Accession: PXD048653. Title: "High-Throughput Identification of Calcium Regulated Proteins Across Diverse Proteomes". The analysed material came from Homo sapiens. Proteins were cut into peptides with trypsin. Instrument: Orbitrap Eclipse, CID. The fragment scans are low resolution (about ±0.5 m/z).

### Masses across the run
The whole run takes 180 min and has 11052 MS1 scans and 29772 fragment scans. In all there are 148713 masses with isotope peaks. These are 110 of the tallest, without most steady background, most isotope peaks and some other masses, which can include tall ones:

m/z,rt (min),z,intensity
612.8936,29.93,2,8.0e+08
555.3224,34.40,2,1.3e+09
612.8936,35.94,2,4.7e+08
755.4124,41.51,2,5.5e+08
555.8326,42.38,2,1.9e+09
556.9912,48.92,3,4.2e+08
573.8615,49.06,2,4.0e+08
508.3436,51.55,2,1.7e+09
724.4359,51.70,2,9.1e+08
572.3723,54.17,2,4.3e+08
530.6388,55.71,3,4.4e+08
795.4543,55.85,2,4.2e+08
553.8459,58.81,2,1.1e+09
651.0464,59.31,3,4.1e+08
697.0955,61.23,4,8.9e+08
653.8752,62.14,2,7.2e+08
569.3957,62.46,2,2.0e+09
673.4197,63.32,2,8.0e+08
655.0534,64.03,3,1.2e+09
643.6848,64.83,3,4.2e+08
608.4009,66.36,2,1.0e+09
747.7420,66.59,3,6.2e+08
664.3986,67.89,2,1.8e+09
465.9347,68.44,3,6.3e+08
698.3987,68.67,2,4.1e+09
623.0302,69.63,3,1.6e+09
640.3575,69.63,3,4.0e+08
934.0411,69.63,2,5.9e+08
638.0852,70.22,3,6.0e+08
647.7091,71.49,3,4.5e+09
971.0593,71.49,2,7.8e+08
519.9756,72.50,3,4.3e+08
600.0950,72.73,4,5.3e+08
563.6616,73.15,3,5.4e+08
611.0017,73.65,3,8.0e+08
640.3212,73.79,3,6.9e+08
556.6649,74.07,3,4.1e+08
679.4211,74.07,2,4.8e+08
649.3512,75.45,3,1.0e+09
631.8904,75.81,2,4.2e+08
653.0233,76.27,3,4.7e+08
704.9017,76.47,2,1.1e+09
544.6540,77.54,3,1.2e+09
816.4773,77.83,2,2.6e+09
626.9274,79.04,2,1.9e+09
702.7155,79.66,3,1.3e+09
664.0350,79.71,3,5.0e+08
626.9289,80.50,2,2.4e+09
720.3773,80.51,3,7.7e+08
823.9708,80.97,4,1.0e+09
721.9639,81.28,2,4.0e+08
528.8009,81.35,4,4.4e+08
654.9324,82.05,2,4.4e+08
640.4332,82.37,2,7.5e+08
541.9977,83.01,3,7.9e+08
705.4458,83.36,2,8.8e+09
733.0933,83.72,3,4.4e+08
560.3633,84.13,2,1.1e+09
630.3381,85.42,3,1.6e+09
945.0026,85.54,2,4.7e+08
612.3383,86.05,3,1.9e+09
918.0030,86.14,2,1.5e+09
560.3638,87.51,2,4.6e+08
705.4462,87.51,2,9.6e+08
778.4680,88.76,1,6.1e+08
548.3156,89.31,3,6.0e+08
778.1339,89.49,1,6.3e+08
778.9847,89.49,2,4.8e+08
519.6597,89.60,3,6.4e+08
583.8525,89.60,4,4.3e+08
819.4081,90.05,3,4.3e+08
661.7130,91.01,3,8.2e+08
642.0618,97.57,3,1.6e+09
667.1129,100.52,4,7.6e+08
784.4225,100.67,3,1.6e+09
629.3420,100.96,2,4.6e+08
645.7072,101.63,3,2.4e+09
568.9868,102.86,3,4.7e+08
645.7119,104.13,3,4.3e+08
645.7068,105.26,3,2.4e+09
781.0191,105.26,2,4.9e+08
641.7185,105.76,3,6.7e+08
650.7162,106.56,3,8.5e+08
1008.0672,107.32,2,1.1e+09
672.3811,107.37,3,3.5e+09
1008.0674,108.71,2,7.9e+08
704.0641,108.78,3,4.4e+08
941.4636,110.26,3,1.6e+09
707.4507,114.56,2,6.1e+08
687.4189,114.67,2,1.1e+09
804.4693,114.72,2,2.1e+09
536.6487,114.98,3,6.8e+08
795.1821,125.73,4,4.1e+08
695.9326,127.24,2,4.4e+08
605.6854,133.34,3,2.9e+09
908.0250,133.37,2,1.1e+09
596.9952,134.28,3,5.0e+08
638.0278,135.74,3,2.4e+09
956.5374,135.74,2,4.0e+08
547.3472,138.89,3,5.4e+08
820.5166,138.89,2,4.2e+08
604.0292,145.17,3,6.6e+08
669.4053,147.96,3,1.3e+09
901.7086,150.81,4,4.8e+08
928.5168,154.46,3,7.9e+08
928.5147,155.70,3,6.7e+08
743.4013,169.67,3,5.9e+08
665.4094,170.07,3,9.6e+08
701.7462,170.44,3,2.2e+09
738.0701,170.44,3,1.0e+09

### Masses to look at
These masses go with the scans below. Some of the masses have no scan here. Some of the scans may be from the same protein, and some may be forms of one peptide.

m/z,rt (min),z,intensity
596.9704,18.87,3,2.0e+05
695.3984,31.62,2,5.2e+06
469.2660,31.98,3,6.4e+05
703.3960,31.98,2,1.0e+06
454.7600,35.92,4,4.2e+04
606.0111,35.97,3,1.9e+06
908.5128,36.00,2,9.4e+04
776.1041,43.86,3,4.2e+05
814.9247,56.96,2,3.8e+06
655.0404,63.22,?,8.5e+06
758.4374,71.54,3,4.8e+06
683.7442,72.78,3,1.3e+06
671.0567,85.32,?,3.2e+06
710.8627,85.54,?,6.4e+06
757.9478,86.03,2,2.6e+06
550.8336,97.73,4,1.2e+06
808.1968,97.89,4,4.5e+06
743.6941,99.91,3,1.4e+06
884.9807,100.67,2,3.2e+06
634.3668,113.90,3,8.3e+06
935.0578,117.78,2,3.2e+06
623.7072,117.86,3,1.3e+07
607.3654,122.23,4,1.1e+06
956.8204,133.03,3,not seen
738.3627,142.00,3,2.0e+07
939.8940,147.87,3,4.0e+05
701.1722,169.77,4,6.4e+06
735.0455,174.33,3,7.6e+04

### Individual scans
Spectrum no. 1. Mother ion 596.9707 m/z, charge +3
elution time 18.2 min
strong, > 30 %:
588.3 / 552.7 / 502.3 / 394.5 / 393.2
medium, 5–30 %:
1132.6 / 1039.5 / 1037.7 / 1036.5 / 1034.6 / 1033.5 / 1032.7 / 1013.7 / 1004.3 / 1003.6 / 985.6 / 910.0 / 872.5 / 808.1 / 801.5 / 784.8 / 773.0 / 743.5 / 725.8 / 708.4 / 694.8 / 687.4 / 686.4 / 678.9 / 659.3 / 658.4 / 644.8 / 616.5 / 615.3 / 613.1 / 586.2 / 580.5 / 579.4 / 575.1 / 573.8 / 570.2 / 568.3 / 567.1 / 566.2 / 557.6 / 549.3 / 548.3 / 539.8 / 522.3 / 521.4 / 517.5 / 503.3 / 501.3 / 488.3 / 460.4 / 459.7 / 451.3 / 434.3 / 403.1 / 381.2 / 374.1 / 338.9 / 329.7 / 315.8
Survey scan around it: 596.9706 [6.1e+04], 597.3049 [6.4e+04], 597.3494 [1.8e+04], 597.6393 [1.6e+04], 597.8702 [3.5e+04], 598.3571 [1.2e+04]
Proposed sequence: [TMTpro]-ESHEMGQALQQAR
Probability: 99%
Protein: Sperm-associated antigen 5 (SPAG5, Q96R06)
Ions assigned: 329.7: b(3)^2, 374.1: y(3), 394.5: b(4)^2, 434.3: b(1), 459.7: b(5)^2, 488.3: b(6)^2, 502.3: y(4), 521.4: b(2), 522.3: b(2) isotope, 552.7: b(7)^2, 566.2: y(10)^2, 588.3: b(8)^2, 615.3: y(5), 658.4: b(3), 686.4: y(6), 687.4: y(6) isotope, 708.4: b(10)^2, 808.1: b(12)^2

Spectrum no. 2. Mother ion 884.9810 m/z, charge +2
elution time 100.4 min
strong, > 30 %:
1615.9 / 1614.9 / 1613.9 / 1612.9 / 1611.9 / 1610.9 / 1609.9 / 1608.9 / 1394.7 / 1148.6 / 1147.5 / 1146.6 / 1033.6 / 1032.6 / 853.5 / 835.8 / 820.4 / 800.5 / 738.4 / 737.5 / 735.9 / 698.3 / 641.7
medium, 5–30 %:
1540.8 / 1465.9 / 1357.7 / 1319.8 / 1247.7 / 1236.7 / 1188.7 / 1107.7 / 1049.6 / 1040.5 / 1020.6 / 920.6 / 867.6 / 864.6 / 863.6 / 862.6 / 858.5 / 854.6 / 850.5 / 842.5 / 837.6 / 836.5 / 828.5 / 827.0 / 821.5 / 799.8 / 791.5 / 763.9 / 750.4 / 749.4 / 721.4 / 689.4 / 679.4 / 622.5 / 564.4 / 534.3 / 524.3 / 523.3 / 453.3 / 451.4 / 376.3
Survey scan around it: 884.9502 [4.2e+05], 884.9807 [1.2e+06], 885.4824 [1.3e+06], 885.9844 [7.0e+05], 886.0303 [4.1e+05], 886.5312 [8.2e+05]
Proposed sequence: [TMTpro]-AFVDVVNGEYVPR
Probability: 90%
Protein: Unconventional prefoldin RPB5 interactor 1 (URI1, O94763)
Ions assigned: 376.3: b(1), 523.3: b(2), 534.3: y(4), 622.5: b(3), 737.5: b(4), 1032.6: y(9), 1049.6: b(7), 1147.5: y(10), 1148.6: y(10) isotope

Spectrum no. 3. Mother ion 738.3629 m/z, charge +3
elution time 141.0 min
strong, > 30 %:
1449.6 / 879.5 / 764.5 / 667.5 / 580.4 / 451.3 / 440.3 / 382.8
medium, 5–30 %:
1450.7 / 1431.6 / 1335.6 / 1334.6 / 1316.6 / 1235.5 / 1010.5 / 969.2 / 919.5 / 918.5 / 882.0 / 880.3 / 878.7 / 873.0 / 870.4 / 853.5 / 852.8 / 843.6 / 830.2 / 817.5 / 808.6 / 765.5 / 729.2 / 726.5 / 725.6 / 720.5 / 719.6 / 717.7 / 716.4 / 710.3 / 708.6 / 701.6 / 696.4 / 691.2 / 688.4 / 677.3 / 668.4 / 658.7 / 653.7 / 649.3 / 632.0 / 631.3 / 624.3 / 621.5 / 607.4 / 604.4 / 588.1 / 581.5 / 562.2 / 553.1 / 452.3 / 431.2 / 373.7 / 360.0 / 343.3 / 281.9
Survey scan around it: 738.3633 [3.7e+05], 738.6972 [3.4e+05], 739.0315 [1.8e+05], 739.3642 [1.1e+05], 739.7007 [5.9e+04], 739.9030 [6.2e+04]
Proposed sequence: EFTMAEIEHFVDPSEK[TMTpro]
Probability: 99%
Protein: Glycine--tRNA ligase (GARS1, P41250)
Ions assigned: 382.8: y(4)^2, 440.3: y(5)^2, 451.3: y(1), 452.3: y(1) isotope, 562.2: b(5)-H2O, 580.4: y(2), 581.5: y(2) isotope, 632.0: y(8)^2, 649.3: y(3)-H2O, 667.5: y(3), 668.4: y(3) isotope, 691.2: b(6)-H2O, 696.4: y(9)^2, 716.4: b(12)-H2O^2, 725.6: b(12)^2, 764.5: y(4), 765.5: y(4) isotope, 808.6: y(11)-H2O^2 or b(14)-H2O^2, 817.5: b(14)^2 or y(11)^2, 852.8: y(12)^2, 873.0: b(15)-H2O^2, 879.5: y(5), 880.3: y(5) isotope, 882.0: b(15)^2, 918.5: y(13)^2, 969.2: y(14)^2, 1235.5: b(10), 1316.6: b(11)-H2O, 1334.6: b(11), 1335.6: b(11) isotope, 1431.6: b(12)-H2O, 1449.6: b(12), 1450.7: b(12) isotope

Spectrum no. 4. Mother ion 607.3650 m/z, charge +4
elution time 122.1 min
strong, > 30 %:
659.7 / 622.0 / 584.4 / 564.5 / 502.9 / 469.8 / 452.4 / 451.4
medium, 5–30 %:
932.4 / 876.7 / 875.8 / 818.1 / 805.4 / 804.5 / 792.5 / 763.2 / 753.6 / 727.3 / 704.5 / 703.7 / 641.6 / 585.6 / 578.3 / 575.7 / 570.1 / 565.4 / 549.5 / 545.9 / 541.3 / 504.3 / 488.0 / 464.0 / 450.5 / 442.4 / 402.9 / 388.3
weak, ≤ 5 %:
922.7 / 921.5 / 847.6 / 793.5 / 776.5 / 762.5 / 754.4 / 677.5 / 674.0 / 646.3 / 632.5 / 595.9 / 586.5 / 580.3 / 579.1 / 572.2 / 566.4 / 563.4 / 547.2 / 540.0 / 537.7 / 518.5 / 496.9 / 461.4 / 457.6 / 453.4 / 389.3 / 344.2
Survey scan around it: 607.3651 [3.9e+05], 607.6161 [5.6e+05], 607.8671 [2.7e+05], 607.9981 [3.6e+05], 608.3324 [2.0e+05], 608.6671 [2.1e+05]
Proposed sequence: [TMTpro]-AAANGDVAK[TMTpro]VEDLLK[TMTpro]
Probability: 99%
Protein: E3 ubiquitin-protein ligase MIB1 (MIB1, Q86YT6)
Ions assigned: 451.4: y(1), 488.0: b(8)^2, 564.5: y(2), 565.4: y(2) isotope, 632.5: b(4), 677.5: y(3), 703.7: b(9)^2, 753.6: b(10)^2 or y(8)-H2O^2, 792.5: y(4), 793.5: y(4) isotope, 804.5: b(6), 805.4: b(6) isotope, 875.8: b(12)^2, 921.5: y(5), 922.7: y(5) isotope, 932.4: b(13)^2

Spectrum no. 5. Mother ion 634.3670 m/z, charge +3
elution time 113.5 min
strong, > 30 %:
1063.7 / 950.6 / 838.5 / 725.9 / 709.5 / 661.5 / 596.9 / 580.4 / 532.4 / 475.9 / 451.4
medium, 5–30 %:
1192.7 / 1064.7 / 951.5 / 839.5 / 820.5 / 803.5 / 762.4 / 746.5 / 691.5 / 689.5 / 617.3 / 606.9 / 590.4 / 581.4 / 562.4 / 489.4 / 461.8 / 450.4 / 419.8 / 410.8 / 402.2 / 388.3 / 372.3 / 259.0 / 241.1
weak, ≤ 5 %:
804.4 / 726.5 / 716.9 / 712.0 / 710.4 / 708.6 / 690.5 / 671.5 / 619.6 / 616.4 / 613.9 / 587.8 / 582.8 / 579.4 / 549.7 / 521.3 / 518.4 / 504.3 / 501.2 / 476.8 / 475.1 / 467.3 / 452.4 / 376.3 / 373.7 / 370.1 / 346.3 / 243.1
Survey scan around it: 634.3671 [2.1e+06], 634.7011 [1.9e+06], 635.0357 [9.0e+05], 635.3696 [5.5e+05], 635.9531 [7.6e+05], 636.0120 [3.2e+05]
Proposed sequence: [TMTpro]-ALTVGGFIEEEK[TMTpro]
Probability: 99%
Protein: RNA-binding protein 27 (RBM27, Q9P2N5)
Ions assigned: 376.3: b(1), 402.2: b(6)^2, 419.8: y(4)^2, 451.4: y(1), 452.4: y(1) isotope, 475.9: b(7)^2, 489.4: b(2), 532.4: b(8)^2, 580.4: y(2), 581.4: y(2) isotope, 590.4: b(3), 596.9: b(9)^2, 606.9: y(8)^2, 661.5: b(10)^2, 671.5: b(4)-H2O, 689.5: b(4), 690.5: b(4) isotope, 691.5: y(3)-H2O, 709.5: y(3), 710.4: y(3) isotope, 716.9: b(11)-H2O^2, 725.9: b(11)^2, 746.5: b(5), 803.5: b(6), 804.4: b(6) isotope, 820.5: y(4)-H2O, 838.5: y(4), 839.5: y(4) isotope, 950.6: b(7), 951.5: y(5), 1063.7: b(8), 1064.7: b(8) isotope, 1192.7: b(9)

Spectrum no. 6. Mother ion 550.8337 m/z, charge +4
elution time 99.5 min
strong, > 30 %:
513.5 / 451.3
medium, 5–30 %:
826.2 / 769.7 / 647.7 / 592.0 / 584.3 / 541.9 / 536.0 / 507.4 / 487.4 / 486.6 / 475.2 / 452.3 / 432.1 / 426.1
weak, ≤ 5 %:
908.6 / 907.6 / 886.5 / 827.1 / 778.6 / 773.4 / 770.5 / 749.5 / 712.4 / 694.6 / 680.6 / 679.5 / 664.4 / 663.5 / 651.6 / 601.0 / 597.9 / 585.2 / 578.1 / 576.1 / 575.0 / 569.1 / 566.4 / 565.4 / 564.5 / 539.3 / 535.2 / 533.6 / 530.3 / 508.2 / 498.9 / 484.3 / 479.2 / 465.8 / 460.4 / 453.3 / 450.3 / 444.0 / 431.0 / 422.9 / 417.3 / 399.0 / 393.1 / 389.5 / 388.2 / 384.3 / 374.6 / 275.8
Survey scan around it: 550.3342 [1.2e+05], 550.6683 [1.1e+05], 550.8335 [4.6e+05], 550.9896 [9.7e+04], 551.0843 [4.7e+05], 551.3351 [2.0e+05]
Proposed sequence: not identified

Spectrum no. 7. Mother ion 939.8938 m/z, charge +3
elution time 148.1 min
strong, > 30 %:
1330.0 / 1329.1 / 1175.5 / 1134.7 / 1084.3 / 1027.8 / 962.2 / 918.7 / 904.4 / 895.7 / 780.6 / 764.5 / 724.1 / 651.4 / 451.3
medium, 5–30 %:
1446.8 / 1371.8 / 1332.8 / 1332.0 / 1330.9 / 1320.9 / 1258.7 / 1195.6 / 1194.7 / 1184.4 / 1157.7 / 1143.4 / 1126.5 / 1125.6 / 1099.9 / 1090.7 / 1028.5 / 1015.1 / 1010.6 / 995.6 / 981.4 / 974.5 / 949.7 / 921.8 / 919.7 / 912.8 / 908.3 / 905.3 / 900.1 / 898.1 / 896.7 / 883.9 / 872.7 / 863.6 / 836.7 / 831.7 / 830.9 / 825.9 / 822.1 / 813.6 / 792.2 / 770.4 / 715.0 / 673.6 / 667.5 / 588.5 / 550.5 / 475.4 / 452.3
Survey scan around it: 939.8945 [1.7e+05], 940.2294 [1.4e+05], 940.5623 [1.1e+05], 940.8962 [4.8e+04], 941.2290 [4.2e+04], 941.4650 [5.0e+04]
Proposed sequence: [TMTpro]-VK[TMTpro]IPEGTILTM[Oxidation]DMLTVK[TMTpro]
Probability: 99%
Protein: N-acetylneuraminate-9-phosphate synthase (NANS, Q9NR45)
Ions assigned: 451.3: y(1), 452.3: y(1) isotope, 475.4: b(3)^2, 550.5: y(2), 588.5: b(5)^2, 651.4: y(3), 667.5: b(7)^2, 715.0: b(8)-H2O^2, 724.1: b(8)^2, 764.5: y(4), 780.6: b(9)^2, 822.1: y(12)^2 or b(10)-H2O^2, 836.7: b(2), 895.7: y(5), 896.7: y(5) isotope, 904.4: b(11)^2, 949.7: b(3), 962.2: b(12)^2, 1010.6: y(6), 1027.8: b(13)^2, 1084.3: b(14)^2, 1134.7: b(15)^2, 1157.7: y(7), 1184.4: b(16)^2, 1258.7: y(8), 1371.8: y(9), 1446.8: b(8)

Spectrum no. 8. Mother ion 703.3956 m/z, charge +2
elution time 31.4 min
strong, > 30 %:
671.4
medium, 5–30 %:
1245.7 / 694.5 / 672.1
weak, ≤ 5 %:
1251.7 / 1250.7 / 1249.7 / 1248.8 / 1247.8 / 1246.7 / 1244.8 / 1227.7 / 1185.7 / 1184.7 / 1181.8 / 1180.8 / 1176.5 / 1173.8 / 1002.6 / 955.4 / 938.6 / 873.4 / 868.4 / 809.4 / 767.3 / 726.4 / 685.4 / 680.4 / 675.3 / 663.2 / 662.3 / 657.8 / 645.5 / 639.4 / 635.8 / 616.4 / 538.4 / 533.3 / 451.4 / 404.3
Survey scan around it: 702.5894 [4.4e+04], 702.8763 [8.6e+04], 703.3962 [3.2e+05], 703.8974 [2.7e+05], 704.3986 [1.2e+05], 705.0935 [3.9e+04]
Proposed sequence: [TMTpro]-VEM[Oxidation]STSK[TMTpro]
Probability: 90%
Protein: Eukaryotic translation initiation factor 5A-1 (EIF5A, P63241) (or a close relative)
Ions assigned: 404.3: b(1), 451.4: y(1), 533.3: b(2), 538.4: y(2), 639.4: y(3), 662.3: b(3)-H2O, 663.2: b(3)-H2O isotope, 694.5: parent-H2O^2, 726.4: y(4), 868.4: b(5), 955.4: b(6)

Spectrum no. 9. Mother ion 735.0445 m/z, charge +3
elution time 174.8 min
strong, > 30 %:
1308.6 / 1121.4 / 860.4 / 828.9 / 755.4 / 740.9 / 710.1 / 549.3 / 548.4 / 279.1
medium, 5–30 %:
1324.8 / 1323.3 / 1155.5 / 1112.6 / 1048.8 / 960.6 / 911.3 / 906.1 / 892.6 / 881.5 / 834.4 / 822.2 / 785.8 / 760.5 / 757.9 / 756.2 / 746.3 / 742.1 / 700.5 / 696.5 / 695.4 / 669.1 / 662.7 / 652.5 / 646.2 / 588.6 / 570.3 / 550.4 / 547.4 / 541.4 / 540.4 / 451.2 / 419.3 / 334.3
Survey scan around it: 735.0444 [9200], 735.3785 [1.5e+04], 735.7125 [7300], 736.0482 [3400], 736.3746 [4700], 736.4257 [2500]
Proposed sequence: unassigned

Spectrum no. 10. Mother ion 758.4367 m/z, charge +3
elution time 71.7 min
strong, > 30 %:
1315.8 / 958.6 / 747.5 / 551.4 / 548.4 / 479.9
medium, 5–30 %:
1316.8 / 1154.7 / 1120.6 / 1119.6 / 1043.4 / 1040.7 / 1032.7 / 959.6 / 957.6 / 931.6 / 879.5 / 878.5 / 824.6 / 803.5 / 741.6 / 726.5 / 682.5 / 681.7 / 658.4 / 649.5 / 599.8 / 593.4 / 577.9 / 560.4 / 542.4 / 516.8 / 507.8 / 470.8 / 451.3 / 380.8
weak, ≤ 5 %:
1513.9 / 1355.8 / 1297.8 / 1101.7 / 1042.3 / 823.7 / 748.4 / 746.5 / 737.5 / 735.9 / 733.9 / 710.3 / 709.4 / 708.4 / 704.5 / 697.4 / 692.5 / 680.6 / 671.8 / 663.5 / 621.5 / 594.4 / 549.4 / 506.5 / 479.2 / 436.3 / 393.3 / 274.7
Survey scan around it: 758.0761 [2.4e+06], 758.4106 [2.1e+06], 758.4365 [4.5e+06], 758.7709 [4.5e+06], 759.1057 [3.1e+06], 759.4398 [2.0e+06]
Proposed sequence: [TMTpro]-AQLSVQTSPVPTPDPK[TMTpro]
Probability: 99%
Protein: Synaptojanin-1 (SYNJ1, O43426)
Ions assigned: 274.7: y(2)^2, 380.8: y(4)^2, 451.3: y(1), 479.9: y(6)^2, 548.4: y(2), 549.4: y(2) isotope, 551.4: b(8)-H2O^2, 560.4: b(8)^2, 577.9: y(8)^2, 599.8: b(9)-H2O^2, 621.5: y(9)^2, 649.5: b(10)-H2O^2, 658.4: b(10)^2, 663.5: y(3), 671.8: y(10)^2, 704.5: b(4), 735.9: y(11)^2, 803.5: b(5), 931.6: b(6), 958.6: y(6), 959.6: y(6) isotope, 1032.7: b(7), 1101.7: b(8)-H2O, 1119.6: b(8), 1120.6: b(8) isotope, 1154.7: y(8), 1297.8: b(10)-H2O, 1315.8: b(10), 1316.8: b(10) isotope, 1513.9: b(12)

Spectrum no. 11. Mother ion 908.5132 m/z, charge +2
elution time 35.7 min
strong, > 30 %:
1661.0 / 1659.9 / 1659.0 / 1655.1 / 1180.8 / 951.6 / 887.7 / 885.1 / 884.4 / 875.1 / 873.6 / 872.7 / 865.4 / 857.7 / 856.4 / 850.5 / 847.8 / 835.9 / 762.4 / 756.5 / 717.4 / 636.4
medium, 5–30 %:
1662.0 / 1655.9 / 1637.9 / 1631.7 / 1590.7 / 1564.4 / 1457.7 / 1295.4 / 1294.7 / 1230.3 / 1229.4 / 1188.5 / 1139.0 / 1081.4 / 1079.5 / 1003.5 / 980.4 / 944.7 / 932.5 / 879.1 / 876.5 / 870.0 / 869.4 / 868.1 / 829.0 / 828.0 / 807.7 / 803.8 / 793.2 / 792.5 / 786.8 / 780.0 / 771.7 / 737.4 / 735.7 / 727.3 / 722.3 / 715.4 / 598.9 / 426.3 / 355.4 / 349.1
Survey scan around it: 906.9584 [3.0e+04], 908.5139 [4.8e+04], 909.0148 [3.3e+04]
Proposed sequence: [TMTpro]-K[TMTpro]VDNDYNALR
Probability: 98%
Protein: Unconventional prefoldin RPB5 interactor 1 (URI1, O94763)
Ions assigned: 636.4: y(5), 737.4: b(1), 865.4: y(7), 951.6: b(3), 980.4: y(8), 1079.5: y(9), 1180.8: b(5), 1457.7: b(7)

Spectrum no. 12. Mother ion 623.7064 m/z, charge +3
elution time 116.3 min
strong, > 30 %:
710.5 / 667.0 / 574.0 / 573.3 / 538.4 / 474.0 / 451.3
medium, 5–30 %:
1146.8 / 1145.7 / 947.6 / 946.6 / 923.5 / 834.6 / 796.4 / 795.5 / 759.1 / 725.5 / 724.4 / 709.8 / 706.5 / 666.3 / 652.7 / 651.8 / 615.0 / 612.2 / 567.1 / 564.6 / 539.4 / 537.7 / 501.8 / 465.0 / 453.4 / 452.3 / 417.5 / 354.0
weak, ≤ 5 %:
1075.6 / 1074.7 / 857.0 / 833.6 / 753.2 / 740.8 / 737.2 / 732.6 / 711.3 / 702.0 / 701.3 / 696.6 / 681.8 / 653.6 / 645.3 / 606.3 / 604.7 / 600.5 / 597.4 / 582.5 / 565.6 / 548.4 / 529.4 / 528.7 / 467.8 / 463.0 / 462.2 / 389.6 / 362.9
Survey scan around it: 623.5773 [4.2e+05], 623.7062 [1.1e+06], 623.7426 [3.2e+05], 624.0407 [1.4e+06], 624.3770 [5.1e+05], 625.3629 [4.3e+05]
Proposed sequence: [TMTpro]-VTLNTLQAWSK[TMTpro]
Probability: 99%
Protein: Chromatin assembly factor 1 subunit B (CHAF1B, Q13112)
Ions assigned: 417.5: b(5)^2, 451.3: y(1), 452.3: y(1) isotope, 465.0: b(6)-H2O^2, 474.0: b(6)^2, 537.7: b(7)^2, 538.4: y(2), 539.4: y(2) isotope, 564.6: b(8)-H2O^2, 573.3: b(8)^2, 666.3: b(9)^2, 706.5: y(3)-H2O, 709.8: b(10)^2, 724.4: y(3), 795.5: y(4), 833.6: b(5), 923.5: y(5), 946.6: b(6), 1074.7: b(7), 1145.7: b(8)

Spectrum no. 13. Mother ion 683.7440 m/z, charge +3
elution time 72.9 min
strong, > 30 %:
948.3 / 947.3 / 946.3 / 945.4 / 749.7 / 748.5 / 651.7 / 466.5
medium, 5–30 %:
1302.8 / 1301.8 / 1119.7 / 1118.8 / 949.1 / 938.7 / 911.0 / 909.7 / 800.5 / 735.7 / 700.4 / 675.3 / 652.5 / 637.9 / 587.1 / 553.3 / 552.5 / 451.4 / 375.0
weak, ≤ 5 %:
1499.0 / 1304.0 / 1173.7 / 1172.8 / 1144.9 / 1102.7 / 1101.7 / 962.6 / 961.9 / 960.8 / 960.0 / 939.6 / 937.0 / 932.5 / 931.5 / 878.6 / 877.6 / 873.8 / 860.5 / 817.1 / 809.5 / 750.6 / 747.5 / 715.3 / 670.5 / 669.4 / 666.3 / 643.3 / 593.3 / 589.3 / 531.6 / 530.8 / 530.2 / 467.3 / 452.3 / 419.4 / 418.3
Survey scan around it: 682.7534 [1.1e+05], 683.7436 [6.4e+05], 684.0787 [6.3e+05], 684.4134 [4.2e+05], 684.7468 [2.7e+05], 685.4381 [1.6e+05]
Proposed sequence: [TMTpro]-LLREDQLEPVTK[TMTpro]
Probability: 99%
Protein: Helicase ARIP4 (RAD54L2, Q9Y4B4)
Ions assigned: 375.0: y(4)^2, 418.3: b(1), 451.4: y(1), 452.3: y(1) isotope, 466.5: b(5)^2, 552.5: y(2), 553.3: y(2) isotope, 587.1: b(7)^2, 651.7: b(8)^2, 748.5: y(4), 877.6: y(5), 931.5: b(5), 932.5: b(5) isotope, 1101.7: y(7)-NH3, 1118.8: y(7), 1172.8: b(7), 1301.8: b(8)

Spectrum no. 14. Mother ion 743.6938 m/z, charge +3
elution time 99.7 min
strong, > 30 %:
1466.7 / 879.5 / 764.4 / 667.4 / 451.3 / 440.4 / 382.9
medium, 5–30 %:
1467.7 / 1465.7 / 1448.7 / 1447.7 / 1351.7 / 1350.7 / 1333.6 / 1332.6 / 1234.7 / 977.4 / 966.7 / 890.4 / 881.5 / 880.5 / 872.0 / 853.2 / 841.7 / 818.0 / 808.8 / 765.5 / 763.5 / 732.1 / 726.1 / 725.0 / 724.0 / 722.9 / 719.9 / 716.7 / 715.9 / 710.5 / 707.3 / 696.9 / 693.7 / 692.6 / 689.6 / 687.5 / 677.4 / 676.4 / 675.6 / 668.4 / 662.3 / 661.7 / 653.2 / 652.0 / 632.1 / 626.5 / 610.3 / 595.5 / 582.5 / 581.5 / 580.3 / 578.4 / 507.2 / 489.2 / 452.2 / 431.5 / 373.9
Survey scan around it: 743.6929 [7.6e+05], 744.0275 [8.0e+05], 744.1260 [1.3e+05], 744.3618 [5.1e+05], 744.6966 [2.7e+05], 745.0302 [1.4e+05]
Against scan 3, this peptide measures about 15.99 Da heavier. Recurring here: that scan's y(2), y(3), y(4), y(4)^2, y(5), y(5)^2, y(8)^2 and y(12)^2. Shifted by that mass, divided by the ion's charge: scan 3's b(11) to 1350.7, b(12) to 1465.7, y(14)^2 to 977.4.
Proposed sequence: EFTM[Oxidation]AEIEHFVDPSEK[TMTpro]
Probability: 99%
Protein: Glycine--tRNA ligase (GARS1, P41250)
Ions assigned: 382.9: y(4)^2, 440.4: y(5)^2, 451.3: y(1), 452.2: y(1) isotope, 507.2: b(4)-H2O, 580.3: y(2), 581.5: y(2) isotope, 626.5: b(10)^2, 632.1: y(8)^2, 652.0: y(14)^3, 667.4: y(3), 668.4: y(3) isotope, 675.6: b(11)^2, 687.5: y(9)-H2O^2, 707.3: b(6)-H2O, 764.4: y(4), 765.5: y(4) isotope, 853.2: y(12)^2, 879.5: y(5), 880.5: y(5) isotope, 977.4: y(14)^2, 1350.7: b(11), 1465.7: b(12)

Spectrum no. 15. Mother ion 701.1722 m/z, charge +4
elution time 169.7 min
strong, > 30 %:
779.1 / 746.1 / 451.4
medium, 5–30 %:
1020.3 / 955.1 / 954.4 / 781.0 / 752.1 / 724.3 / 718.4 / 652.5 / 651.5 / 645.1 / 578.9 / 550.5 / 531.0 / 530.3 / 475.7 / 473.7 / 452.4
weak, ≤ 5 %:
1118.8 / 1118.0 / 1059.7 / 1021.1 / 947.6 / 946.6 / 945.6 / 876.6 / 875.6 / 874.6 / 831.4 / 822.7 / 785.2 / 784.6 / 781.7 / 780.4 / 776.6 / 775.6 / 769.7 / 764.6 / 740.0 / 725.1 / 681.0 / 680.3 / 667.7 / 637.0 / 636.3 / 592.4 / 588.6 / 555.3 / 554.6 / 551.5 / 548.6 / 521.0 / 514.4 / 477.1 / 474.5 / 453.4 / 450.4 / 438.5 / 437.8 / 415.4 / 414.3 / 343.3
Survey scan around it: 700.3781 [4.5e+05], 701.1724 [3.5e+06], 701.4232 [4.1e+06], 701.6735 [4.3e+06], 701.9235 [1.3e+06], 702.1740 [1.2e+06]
Against scan 7, this peptide measures about 16.00 Da lighter. Recurring here: scan 7's b(5)^2, b(8)^2, y(1), y(2) and y(3). Shifted by that mass, divided by the ion's charge: that scan's b(12)^2 to 954.4.
Proposed sequence: [TMTpro]-VK[TMTpro]IPEGTILTMDMLTVK[TMTpro]
Probability: 99%
Protein: N-acetylneuraminate-9-phosphate synthase (NANS, Q9NR45)
Ions assigned: 451.4: y(1), 452.4: y(1) isotope, 550.5: y(2), 551.5: y(2) isotope, 588.6: b(5)^2, 651.5: y(3), 724.3: b(8)^2, 954.4: b(12)^2

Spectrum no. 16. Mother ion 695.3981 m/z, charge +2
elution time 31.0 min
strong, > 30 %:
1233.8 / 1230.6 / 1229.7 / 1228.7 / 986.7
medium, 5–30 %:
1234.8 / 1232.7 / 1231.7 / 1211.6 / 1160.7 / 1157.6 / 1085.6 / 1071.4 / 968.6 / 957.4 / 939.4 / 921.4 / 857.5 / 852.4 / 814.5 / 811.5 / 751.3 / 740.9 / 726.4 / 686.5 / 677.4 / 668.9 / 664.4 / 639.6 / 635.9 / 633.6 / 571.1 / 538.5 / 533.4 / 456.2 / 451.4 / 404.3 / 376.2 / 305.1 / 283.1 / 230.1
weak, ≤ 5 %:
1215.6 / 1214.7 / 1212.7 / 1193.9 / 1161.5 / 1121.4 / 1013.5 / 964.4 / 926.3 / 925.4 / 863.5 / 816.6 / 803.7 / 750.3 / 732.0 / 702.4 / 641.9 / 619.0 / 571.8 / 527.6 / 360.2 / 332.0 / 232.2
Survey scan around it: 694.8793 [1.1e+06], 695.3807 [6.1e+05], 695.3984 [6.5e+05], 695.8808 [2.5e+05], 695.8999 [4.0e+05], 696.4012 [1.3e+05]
Relative to scan 8, the neutral mass is about 15.99 Da lighter. Recurring here: that scan's b(1), b(2), y(1), y(2), y(3) and y(4). Shifted by that mass: scan 8's b(5) to 852.4, b(6) to 939.4.
Proposed sequence: [TMTpro]-VEMSTSK[TMTpro]
Probability: 99%
Protein: Eukaryotic translation initiation factor 5A-1 (EIF5A, P63241) (or a close relative)
Ions assigned: 376.2: a(1), 404.3: b(1), 451.4: y(1), 533.4: b(2), 538.5: y(2), 639.6: y(3), 664.4: b(3), 686.5: parent-H2O^2, 726.4: y(4), 751.3: b(4), 852.4: b(5), 857.5: y(5), 921.4: b(6)-H2O, 939.4: b(6), 968.6: y(6)-H2O, 986.7: y(6)

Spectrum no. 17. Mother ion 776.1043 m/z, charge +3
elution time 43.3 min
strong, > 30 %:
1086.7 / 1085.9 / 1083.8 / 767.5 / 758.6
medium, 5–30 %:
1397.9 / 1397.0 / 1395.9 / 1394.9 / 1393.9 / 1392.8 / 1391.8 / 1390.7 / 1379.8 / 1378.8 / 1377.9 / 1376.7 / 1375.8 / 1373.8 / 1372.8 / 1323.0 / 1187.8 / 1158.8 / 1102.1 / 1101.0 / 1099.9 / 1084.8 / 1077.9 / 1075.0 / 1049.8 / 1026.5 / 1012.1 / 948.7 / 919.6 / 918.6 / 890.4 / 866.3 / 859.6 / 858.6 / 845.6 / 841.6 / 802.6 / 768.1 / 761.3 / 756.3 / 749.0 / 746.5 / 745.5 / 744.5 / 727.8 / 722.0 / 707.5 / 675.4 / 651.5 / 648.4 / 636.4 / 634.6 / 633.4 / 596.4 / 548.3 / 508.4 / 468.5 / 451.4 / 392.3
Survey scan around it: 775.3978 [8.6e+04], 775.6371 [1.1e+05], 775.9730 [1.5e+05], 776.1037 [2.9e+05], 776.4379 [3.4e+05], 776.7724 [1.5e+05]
Proposed sequence: [TMTpro]-YQQETSVSQLPGRPK[TMTpro]
Probability: 90%
Protein: Protein TANC2 (TANC2, Q9HCD6)
Ions assigned: 451.4: y(1), 468.5: b(1), 548.3: y(2), 596.4: b(2), 707.5: b(3)-NH3, 744.5: y(4)-NH3, 745.5: y(4)-NH3 isotope, 761.3: y(4), 841.6: y(5)-NH3, 858.6: y(5), 859.6: y(5) isotope, 866.3: y(13)^2, 890.4: b(13)^2, 1099.9: y(7), 1372.8: y(10), 1373.8: y(10) isotope

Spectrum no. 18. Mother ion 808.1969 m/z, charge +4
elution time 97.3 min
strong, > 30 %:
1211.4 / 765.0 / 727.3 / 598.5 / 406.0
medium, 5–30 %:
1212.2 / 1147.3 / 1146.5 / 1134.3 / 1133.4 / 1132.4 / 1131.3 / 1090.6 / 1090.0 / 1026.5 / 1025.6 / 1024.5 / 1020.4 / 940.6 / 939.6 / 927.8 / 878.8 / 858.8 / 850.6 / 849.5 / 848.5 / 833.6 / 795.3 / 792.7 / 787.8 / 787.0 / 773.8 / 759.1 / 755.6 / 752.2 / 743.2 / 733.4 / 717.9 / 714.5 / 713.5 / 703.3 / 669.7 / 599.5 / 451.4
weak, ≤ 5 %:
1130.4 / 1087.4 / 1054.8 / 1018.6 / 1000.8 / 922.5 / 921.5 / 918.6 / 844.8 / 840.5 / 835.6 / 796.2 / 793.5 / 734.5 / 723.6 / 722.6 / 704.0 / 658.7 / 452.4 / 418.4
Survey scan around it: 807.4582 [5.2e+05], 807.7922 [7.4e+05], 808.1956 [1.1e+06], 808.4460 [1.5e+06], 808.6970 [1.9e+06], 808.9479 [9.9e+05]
Proposed sequence: [TMTpro]-IAEDDGK[TMTpro]PRPAFSNALEPDFK[TMTpro]
Probability: 99%
Protein: Dystroglycan 1 (DAG1, Q14118)
Ions assigned: 406.0: y(4)^2, 418.4: b(1), 451.4: y(1), 452.4: y(1) isotope, 598.5: y(2), 599.5: y(2) isotope, 703.3: b(14)^3, 713.5: y(3), 714.5: y(3) isotope, 717.9: b(8)^2, 733.4: b(4), 734.5: b(4) isotope, 844.8: b(10)^2, 848.5: b(5), 922.5: y(5)-NH3, 939.6: y(5), 940.6: y(5) isotope, 1090.0: b(15)^2, 1146.5: b(16)^2

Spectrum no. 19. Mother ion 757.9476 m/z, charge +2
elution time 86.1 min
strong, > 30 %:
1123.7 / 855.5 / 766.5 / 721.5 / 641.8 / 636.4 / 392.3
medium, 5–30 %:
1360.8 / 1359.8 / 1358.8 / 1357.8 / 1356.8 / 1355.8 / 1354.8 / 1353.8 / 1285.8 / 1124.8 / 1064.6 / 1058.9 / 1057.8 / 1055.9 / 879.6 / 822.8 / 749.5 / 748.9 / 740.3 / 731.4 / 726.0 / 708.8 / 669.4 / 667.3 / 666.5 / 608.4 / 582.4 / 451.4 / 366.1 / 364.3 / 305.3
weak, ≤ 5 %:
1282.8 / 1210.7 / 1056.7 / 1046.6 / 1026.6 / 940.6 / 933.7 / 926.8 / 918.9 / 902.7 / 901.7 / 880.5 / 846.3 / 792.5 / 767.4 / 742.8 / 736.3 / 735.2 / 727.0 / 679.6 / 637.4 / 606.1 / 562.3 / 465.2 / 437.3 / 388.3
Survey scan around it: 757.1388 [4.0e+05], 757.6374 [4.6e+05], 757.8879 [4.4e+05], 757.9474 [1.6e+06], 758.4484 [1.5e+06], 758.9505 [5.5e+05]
Proposed sequence: [TMTpro]-SPFLPSMK[TMTpro]
Probability: 99%
Protein: AT-rich interactive domain-containing protein 1B (ARID1B, Q8NFD5)
Ions assigned: 364.3: a(1), 392.3: b(1), 451.4: y(1), 562.3: y(7)^2, 582.4: y(2), 608.4: a(3), 636.4: b(3), 637.4: b(3) isotope, 669.4: y(3), 721.5: a(4), 748.9: parent-H2O^2, 766.5: y(4), 767.4: y(4) isotope, 879.6: y(5), 880.5: y(5) isotope, 933.7: b(6), 1026.6: y(6), 1046.6: b(7)-H2O, 1064.6: b(7), 1123.7: y(7), 1124.8: y(7) isotope

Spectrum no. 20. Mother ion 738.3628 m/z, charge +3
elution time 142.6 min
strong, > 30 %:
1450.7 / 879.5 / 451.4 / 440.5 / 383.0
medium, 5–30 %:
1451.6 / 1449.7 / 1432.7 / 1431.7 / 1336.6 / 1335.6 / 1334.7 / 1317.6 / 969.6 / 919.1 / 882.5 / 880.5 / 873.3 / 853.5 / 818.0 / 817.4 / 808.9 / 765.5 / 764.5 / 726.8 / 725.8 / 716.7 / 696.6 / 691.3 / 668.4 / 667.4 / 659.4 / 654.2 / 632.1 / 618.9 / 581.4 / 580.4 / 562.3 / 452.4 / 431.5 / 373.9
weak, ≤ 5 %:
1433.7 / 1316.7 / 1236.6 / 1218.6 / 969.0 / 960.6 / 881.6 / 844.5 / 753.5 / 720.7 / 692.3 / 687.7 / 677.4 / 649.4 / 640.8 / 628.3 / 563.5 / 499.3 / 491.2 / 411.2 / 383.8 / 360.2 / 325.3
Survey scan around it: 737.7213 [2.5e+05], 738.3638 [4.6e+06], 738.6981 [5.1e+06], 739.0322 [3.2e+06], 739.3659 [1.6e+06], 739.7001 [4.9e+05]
Same precursor as scan 3, but 2 min later. Shared peaks include scan 3's y(3), y(4), y(4)^2, y(5), y(5)^2, y(8)^2, y(9)^2 and y(14)^2.
Proposed sequence: EFTMAEIEHFVDPSEK[TMTpro]
Probability: 99%
Protein: Glycine--tRNA ligase (GARS1, P41250)
Ions assigned: 360.2: b(3)-H2O, 383.0: y(4)^2, 440.5: y(5)^2, 451.4: y(1), 452.4: y(1) isotope, 491.2: b(4)-H2O, 562.3: b(5)-H2O or y(2)-H2O, 580.4: y(2), 581.4: y(2) isotope, 632.1: y(8)^2, 649.4: y(3)-H2O, 667.4: y(3), 691.3: b(6)-H2O, 696.6: y(9)^2, 725.8: b(12)^2, 764.5: y(4), 765.5: y(4) isotope, 879.5: y(5), 880.5: y(5) isotope, 969.0: y(14)^2, 1316.7: b(11)-H2O, 1334.7: b(11), 1431.7: b(12)-H2O, 1449.7: b(12)

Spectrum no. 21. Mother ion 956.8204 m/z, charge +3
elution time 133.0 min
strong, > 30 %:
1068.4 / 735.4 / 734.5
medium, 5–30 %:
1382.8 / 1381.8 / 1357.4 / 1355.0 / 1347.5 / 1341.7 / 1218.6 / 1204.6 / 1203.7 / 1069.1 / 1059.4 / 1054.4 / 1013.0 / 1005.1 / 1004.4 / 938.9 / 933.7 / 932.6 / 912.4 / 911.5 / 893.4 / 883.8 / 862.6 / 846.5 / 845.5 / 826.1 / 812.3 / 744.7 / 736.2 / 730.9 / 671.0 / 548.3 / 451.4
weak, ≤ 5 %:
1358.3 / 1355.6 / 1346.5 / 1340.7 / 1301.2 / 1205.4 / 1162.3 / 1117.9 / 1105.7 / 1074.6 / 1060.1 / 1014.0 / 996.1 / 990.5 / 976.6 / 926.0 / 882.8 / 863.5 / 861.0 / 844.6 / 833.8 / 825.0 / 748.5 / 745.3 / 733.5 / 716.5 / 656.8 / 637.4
Proposed sequence: [TMTpro]-QDSIYYEHFYNELQPWK[TMTpro]
Probability: 99%
Protein: Protein O-glucosyltransferase 2 (POGLUT2, Q6UW63)
Ions assigned: 451.4: y(1), 548.3: b(2), 637.4: y(2), 671.0: b(8)^2, 716.5: y(3)-H2O, 734.5: y(3), 735.4: y(3) isotope, 744.7: b(9)^2, 748.5: b(4), 826.1: b(10)^2, 845.5: y(4)-NH3, 846.5: y(4)-NH3 isotope, 862.6: y(4), 911.5: b(5), 1004.4: b(13)^2, 1068.4: b(14)^2, 1074.6: b(6), 1203.7: b(7), 1204.6: b(7) isotope, 1340.7: b(8), 1381.8: y(8), 1382.8: y(8) isotope

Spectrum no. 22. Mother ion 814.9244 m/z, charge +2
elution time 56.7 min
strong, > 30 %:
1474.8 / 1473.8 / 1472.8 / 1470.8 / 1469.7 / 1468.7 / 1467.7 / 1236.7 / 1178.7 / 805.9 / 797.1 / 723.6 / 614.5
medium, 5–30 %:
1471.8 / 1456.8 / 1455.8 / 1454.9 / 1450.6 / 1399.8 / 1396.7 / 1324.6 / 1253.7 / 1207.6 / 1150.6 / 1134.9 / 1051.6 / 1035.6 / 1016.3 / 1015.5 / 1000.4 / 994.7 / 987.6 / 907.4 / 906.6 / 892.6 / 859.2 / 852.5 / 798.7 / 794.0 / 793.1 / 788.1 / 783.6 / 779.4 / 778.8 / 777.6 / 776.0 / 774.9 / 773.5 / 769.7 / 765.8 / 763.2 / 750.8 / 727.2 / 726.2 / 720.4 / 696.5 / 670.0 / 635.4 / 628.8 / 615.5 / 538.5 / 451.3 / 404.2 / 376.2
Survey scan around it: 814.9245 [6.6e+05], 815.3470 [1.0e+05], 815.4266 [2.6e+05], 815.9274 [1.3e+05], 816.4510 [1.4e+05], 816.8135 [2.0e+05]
Proposed sequence: no confident match

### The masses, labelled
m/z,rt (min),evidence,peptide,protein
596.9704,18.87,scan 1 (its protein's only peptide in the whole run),[TMTpro]-ESHEMGQALQQAR,SPAG5 (rests on one peptide)
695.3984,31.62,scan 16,[TMTpro]-VEMSTSK[TMTpro],EIF5A (or a close relative)
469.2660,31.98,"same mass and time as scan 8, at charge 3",[TMTpro]-VEM[Oxidation]STSK[TMTpro],EIF5A (or a close relative)
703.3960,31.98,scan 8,[TMTpro]-VEM[Oxidation]STSK[TMTpro],EIF5A (or a close relative)
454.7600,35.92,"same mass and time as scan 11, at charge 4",[TMTpro]-K[TMTpro]VDNDYNALR,URI1
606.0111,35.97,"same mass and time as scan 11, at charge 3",[TMTpro]-K[TMTpro]VDNDYNALR,URI1
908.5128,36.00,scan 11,[TMTpro]-K[TMTpro]VDNDYNALR,URI1
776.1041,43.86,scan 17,[TMTpro]-YQQETSVSQLPGRPK[TMTpro],TANC2
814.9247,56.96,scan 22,unknown,-
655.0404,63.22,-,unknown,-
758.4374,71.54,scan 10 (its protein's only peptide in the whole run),[TMTpro]-AQLSVQTSPVPTPDPK[TMTpro],SYNJ1 (rests on one peptide)
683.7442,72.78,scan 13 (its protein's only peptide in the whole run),[TMTpro]-LLREDQLEPVTK[TMTpro],RAD54L2 (rests on one peptide)
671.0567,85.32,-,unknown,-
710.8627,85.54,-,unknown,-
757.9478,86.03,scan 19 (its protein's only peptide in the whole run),[TMTpro]-SPFLPSMK[TMTpro],ARID1B (rests on one peptide)
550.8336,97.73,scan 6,unknown,-
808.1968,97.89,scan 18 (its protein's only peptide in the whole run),[TMTpro]-IAEDDGK[TMTpro]PRPAFSNALEPDFK[TMTpro],DAG1 (rests on one peptide)
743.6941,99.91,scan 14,EFTM[Oxidation]AEIEHFVDPSEK[TMTpro],GARS1
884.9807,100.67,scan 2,[TMTpro]-AFVDVVNGEYVPR,URI1
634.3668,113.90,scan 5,[TMTpro]-ALTVGGFIEEEK[TMTpro],RBM27
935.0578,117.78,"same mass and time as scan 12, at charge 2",[TMTpro]-VTLNTLQAWSK[TMTpro],CHAF1B
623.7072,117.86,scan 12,[TMTpro]-VTLNTLQAWSK[TMTpro],CHAF1B
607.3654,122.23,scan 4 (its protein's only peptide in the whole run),[TMTpro]-AAANGDVAK[TMTpro]VEDLLK[TMTpro],MIB1 (rests on one peptide)
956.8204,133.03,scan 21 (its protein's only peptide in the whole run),[TMTpro]-QDSIYYEHFYNELQPWK[TMTpro],POGLUT2 (rests on one peptide)
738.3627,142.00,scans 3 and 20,EFTMAEIEHFVDPSEK[TMTpro],GARS1
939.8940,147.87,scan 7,[TMTpro]-VK[TMTpro]IPEGTILTM[Oxidation]DMLTVK[TMTpro],NANS
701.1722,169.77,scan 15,[TMTpro]-VK[TMTpro]IPEGTILTMDMLTVK[TMTpro],NANS
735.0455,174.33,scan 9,unknown,-

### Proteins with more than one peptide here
- Scans 2 and 11: 2 peptides of Unconventional prefoldin RPB5 interactor 1 (URI1, O94763). These scans cover residues 53-62 and 394-406 of its 535 residues.